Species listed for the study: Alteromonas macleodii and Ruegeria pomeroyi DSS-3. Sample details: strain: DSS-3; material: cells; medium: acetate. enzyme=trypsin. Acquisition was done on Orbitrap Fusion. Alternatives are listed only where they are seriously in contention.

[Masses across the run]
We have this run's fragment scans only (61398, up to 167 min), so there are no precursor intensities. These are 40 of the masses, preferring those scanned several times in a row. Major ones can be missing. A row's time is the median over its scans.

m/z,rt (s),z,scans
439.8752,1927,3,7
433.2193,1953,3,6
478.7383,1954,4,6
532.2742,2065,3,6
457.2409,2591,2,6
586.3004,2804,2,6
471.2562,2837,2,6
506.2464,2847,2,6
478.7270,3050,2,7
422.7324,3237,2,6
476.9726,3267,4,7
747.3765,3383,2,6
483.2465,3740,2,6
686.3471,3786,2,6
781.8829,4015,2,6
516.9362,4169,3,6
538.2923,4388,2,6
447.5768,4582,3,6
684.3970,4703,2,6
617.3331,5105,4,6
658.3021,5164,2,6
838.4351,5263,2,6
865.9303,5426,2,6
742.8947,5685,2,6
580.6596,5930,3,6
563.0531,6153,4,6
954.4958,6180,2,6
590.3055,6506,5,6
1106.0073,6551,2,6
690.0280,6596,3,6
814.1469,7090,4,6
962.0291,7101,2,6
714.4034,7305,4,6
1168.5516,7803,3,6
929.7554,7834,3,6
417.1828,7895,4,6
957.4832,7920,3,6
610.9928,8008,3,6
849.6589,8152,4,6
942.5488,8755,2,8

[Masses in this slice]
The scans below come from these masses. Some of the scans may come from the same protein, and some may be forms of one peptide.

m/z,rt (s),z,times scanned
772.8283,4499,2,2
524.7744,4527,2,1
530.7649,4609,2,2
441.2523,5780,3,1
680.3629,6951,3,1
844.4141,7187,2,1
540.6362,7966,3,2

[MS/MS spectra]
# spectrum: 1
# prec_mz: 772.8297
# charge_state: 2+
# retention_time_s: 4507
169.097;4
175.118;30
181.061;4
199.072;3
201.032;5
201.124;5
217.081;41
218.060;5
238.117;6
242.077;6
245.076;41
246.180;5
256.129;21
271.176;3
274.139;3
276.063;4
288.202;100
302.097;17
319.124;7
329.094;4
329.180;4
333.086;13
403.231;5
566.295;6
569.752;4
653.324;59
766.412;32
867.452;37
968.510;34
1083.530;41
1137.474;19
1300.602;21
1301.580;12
Fragment matches:
y1 175.12
y2 288.20
y3 403.23
y4 566.30
y5 653.32
y6 766.41
y7 867.45
y8 968.51
y9 1083.53
y11 1300.60
b2 245.08
b3 302.10
y2-NH3 271.18
a2 217.08
LS internal 201.12
GC[+57.0215] internal 218.06
C[+57.0215]D internal 276.06
GC[+57.0215]D internal 333.09
Peptide candidates:
1. DEGC[+57.0215]DTTLSYDIR, 0.99

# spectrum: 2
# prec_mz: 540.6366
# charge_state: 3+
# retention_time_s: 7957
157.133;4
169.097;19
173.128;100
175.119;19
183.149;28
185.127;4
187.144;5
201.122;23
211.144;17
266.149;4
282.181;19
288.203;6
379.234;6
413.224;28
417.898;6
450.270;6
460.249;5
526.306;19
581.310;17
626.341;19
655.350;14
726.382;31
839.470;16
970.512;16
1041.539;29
Fragment matches:
y1 175.12
y3 413.22
y4 526.31
y5 655.35
y6 726.38
y7 839.47
y8 970.51
y9 1041.54
y11^2 626.34
b2 201.12
a2 173.13
IA-CO internal 157.13
PA internal 169.10
PI-CO internal 183.15
IA internal 185.13
PI internal 211.14
PAP internal 266.15
API internal 282.18
PAPI internal 379.23
PAPIA internal 450.27
PAPIAM internal 581.31
Peptide candidates:
1. TVPAPIAMLAELTHR, 0.99

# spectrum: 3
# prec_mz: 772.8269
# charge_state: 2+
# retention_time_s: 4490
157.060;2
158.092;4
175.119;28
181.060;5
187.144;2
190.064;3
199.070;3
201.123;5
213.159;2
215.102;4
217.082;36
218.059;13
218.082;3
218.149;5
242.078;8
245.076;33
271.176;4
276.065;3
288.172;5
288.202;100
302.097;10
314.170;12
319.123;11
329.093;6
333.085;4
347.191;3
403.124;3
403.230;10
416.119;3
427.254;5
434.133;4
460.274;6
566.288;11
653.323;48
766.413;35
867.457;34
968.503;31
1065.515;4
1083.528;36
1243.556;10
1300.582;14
The same precursor as scan 1 and at about the same time. Recurring here: scan 1's y3, y4, y5, y6, y7, y8, y9 and y11.
Fragment matches:
y1 175.12
y2 288.20
y3 403.23
y4 566.29
y5 653.32
y6 766.41
y7 867.46
y8 968.50
y9 1083.53
y10 1243.56
y11 1300.58
b2 245.08
b3 302.10
y1-NH3 158.09
y2-NH3 271.18
y9-H2O 1065.52
a2 217.08
GC[+57.0215]-CO internal 190.06
LS internal 201.12
GC[+57.0215] internal 218.06
C[+57.0215]D internal 276.07
GC[+57.0215]D internal 333.09
GC[+57.0215]DT internal 434.13
Peptide candidates:
1. DEGC[+57.0215]DTTLSYDIR, 0.99

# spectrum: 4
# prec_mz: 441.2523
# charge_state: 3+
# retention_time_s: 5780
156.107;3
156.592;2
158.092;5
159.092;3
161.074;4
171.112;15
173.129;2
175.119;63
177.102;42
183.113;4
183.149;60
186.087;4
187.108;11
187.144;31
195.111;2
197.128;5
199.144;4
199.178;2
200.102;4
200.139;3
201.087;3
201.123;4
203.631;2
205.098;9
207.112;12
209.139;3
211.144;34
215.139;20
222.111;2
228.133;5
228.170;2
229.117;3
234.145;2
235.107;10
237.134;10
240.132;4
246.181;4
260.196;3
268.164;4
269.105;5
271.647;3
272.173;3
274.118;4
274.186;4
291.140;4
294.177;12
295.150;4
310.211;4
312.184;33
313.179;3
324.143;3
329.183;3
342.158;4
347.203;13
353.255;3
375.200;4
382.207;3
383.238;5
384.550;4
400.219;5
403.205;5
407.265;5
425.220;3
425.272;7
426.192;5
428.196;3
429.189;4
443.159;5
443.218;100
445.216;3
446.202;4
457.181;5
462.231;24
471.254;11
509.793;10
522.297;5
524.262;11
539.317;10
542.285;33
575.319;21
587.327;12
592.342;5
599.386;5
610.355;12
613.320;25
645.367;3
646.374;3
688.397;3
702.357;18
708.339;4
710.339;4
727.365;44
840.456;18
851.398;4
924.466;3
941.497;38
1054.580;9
Fragment matches:
y1 175.12
y2^2 156.59
y3 443.22
y3^2 222.11
y4 542.29
y4^2 271.65
y5 613.32
y6 727.37
y7 840.46
y8 941.50
y8^2 471.25
y9 1054.58
y10^3 384.55
b2 171.11
b3 268.16
y1-NH3 158.09
y2-NH3 295.15
y3-NH3 426.19
y6-NH3 710.34
y8-NH3 924.47
IP-CO internal 183.15
NA internal 186.09
LT-CO internal 187.14
LT-H2O internal 197.13
LN-CO internal 200.14
IP internal 211.14
LT internal 215.14
LN internal 228.13
MH internal 269.11
TLN internal 329.18
TLNA internal 400.22
IPLT internal 425.27
PLTLN internal 539.32
PLTLNA internal 610.36
Peptide candidates:
1. GIPLTLNAVMHR, 0.99
Probably mixed in: GMKEYELGFDGFHVK/4 at m/z 439.96, with y2 246.18, y3 383.24, y5 587.33, y6 702.36, b7 851.40

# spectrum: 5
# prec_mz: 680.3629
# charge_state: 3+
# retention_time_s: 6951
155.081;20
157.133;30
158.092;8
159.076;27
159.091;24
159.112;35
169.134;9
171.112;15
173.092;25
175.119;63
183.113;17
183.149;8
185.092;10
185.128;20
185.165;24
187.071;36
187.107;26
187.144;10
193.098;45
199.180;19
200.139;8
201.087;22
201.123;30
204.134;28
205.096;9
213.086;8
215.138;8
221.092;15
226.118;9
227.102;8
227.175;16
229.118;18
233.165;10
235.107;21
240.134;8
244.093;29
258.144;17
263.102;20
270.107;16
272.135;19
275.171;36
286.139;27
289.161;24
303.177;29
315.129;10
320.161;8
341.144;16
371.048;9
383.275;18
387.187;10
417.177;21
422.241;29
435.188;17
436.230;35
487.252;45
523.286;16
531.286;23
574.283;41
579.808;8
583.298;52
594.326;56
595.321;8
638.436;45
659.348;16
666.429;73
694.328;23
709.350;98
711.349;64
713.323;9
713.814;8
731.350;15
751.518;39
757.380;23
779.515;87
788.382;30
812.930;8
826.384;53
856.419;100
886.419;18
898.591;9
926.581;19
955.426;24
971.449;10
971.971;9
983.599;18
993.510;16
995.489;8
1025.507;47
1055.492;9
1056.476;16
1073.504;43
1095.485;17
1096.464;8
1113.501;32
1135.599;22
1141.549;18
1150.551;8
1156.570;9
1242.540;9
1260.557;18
Fragment matches:
y2 275.17
b2 258.14
b4 487.25
b5 574.28
b10 1135.60
b2-H2O 240.13
Peptide candidates:
1. EKTQSLYATLQKSQSAQK, 0.30
Probably mixed in: ADVTDKGTLDGLFDATFAGK/3 at m/z 681.34, with b2 187.07, y2 204.13, b3 286.14, b4 387.19, y4 422.24, y5 523.29, y6 594.33, y7 709.35, b8 788.38, y8 856.42, b11 1073.50, y11 1141.55

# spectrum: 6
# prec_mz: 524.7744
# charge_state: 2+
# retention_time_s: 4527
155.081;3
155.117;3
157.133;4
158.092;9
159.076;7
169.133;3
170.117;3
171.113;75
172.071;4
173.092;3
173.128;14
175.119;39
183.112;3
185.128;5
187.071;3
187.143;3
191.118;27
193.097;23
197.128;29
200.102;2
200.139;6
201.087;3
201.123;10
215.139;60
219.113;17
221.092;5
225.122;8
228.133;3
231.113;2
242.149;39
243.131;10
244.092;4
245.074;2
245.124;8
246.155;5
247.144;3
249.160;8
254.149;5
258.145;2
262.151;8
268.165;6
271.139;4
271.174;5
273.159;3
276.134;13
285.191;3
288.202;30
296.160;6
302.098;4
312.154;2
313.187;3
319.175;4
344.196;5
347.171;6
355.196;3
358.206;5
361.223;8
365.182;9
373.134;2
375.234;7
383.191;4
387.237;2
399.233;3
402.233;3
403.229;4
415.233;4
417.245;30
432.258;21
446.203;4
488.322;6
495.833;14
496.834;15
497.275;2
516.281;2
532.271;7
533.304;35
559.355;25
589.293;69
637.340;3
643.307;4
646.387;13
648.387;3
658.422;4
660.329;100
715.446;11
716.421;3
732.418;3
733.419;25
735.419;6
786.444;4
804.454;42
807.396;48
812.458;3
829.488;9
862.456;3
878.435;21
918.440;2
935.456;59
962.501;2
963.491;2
Fragment matches:
y1 175.12
y2 288.20
y3 417.25
y4 532.27
y5 589.29
y6 660.33
y7 807.40
y8 878.44
y9 935.46
b2 171.11
b3 242.15
y1-NH3 158.09
y2-NH3 271.17
y3-H2O 399.23
y6-NH3 643.31
AF-CO internal 191.12
AF internal 219.11
AGD internal 244.09
DE internal 245.07
GAF internal 276.13
GDE internal 302.10
GAFA internal 347.17
AGDE internal 373.13
Peptide candidates:
1. LGAFAGDELR, 0.99
Probably mixed in: EIASLTGLSR/2 at m/z 523.80, with b2 243.13, y2 262.15, y3 375.23, y4 432.26, y5 533.30, y6 646.39, y7 733.42, y8 804.45

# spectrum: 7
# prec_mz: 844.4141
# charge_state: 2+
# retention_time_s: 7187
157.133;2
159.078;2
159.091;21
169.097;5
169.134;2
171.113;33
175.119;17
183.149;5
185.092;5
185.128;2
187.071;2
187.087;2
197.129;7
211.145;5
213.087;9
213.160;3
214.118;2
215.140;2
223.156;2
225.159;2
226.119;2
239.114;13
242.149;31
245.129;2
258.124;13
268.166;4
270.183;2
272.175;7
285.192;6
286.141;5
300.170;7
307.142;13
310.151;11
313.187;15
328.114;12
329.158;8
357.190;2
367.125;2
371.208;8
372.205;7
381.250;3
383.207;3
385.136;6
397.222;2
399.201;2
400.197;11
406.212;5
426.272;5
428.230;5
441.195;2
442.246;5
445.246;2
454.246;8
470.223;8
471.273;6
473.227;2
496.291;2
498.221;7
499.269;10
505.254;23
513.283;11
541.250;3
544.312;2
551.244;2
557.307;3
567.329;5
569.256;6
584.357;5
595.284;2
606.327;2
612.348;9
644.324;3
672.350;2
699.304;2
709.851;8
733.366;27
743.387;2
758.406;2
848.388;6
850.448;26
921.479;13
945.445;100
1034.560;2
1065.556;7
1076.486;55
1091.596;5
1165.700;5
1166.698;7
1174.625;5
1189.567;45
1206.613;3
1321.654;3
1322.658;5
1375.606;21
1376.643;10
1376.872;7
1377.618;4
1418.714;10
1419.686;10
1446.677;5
Fragment matches:
y1 175.12
y4 505.25
y6 733.37
y7 848.39
y8 945.45
y8^2 473.23
y9 1076.49
y10 1189.57
y10^2 595.28
y12 1446.68
b2 171.11
b3 242.15
b4 313.19
b5 499.27
b6 612.35
b7 743.39
a4 285.19
a5 471.27
a6 584.36
PD-CO internal 185.09
PD internal 213.09
AAA internal 214.12
LM internal 245.13
AW internal 258.12
WL-CO internal 272.18
WL internal 300.17
AAW internal 329.16
AWL internal 371.21
AAAW internal 400.20
PDLD internal 441.20
AAWL internal 442.25
W immonium 159.09
Peptide candidates:
1. VAAAWLMPDLDC[+57.0215]VAR, 0.99
Probably mixed in: GLVPDDGLAPFSLVC[+57.0215]K/2 at m/z 844.44, with b3 270.18, y2 307.14, y3 406.21, y5 606.33, y7 850.45, y8 921.48, y10 1091.60, y11 1206.61

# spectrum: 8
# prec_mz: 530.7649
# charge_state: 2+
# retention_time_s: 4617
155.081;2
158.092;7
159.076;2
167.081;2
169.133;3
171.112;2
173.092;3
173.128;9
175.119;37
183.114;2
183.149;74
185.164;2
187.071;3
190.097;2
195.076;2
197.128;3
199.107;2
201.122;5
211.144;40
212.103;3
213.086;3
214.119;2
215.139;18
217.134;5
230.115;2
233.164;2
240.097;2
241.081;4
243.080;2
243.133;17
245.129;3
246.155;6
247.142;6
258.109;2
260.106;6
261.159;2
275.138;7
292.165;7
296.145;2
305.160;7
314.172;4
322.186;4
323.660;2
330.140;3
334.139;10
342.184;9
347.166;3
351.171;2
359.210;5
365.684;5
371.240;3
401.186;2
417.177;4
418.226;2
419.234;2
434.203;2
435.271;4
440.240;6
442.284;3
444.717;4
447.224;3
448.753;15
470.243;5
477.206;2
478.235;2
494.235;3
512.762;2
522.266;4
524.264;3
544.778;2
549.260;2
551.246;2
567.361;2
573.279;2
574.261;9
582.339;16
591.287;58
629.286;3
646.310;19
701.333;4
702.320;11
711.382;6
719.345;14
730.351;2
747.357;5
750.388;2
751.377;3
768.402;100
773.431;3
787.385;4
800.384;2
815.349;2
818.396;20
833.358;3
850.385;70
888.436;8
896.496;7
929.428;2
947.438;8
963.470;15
Fragment matches:
y1 175.12
y4 549.26
y5 646.31
y5^2 323.66
y6 747.36
y7 818.40
y8 947.44
b2 243.13
b3 314.17
y1-NH3 158.09
y5-NH3 629.29
y7-H2O 800.38
y8-H2O 929.43
a2 215.14
Peptide candidates:
1. IEATPMGWR, 0.99
Probably mixed in: PIMQPFGDR/2 at m/z 530.77, with b2 211.14, b3 342.18, y3 347.17, b4 470.24, y4 494.24, y5 591.29, y6 719.35, y7 850.39, y8 963.47

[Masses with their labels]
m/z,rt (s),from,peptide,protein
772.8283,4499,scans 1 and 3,DEGC[+57.0215]DTTLSYDIR,Glycolipid-binding domain-containing protein (Q5LWT3)
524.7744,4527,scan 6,LGAFAGDELR,Glycolipid-binding domain-containing protein (Q5LWT3)
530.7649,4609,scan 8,IEATPMGWR,Glycolipid-binding domain-containing protein (Q5LWT3)
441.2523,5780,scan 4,GIPLTLNAVMHR,pqqE
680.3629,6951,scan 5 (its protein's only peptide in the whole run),EKTQSLYATLQKSQSAQK (only a guess),"Diguanylate cyclase domain protein (A0A1E7DF97), if the peptide is right (rests on one peptide)"
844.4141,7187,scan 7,VAAAWLMPDLDC[+57.0215]VAR,Glycolipid-binding domain-containing protein (Q5LWT3)
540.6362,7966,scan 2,TVPAPIAMLAELTHR,pqqE

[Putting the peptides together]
- Scans 1, 3, 6, 7 and 8: 4 peptides of Glycolipid-binding domain-containing protein (SPO0134, Q5LWT3). These scans cover residues 42-54, 79-87 and 118-142 of its 188 residues.
- Scans 2 and 4: 2 peptides of PqqA peptide cyclase (pqqE, Q5LTB4). These scans cover residues 12-26 and 155-166 of its 374 residues.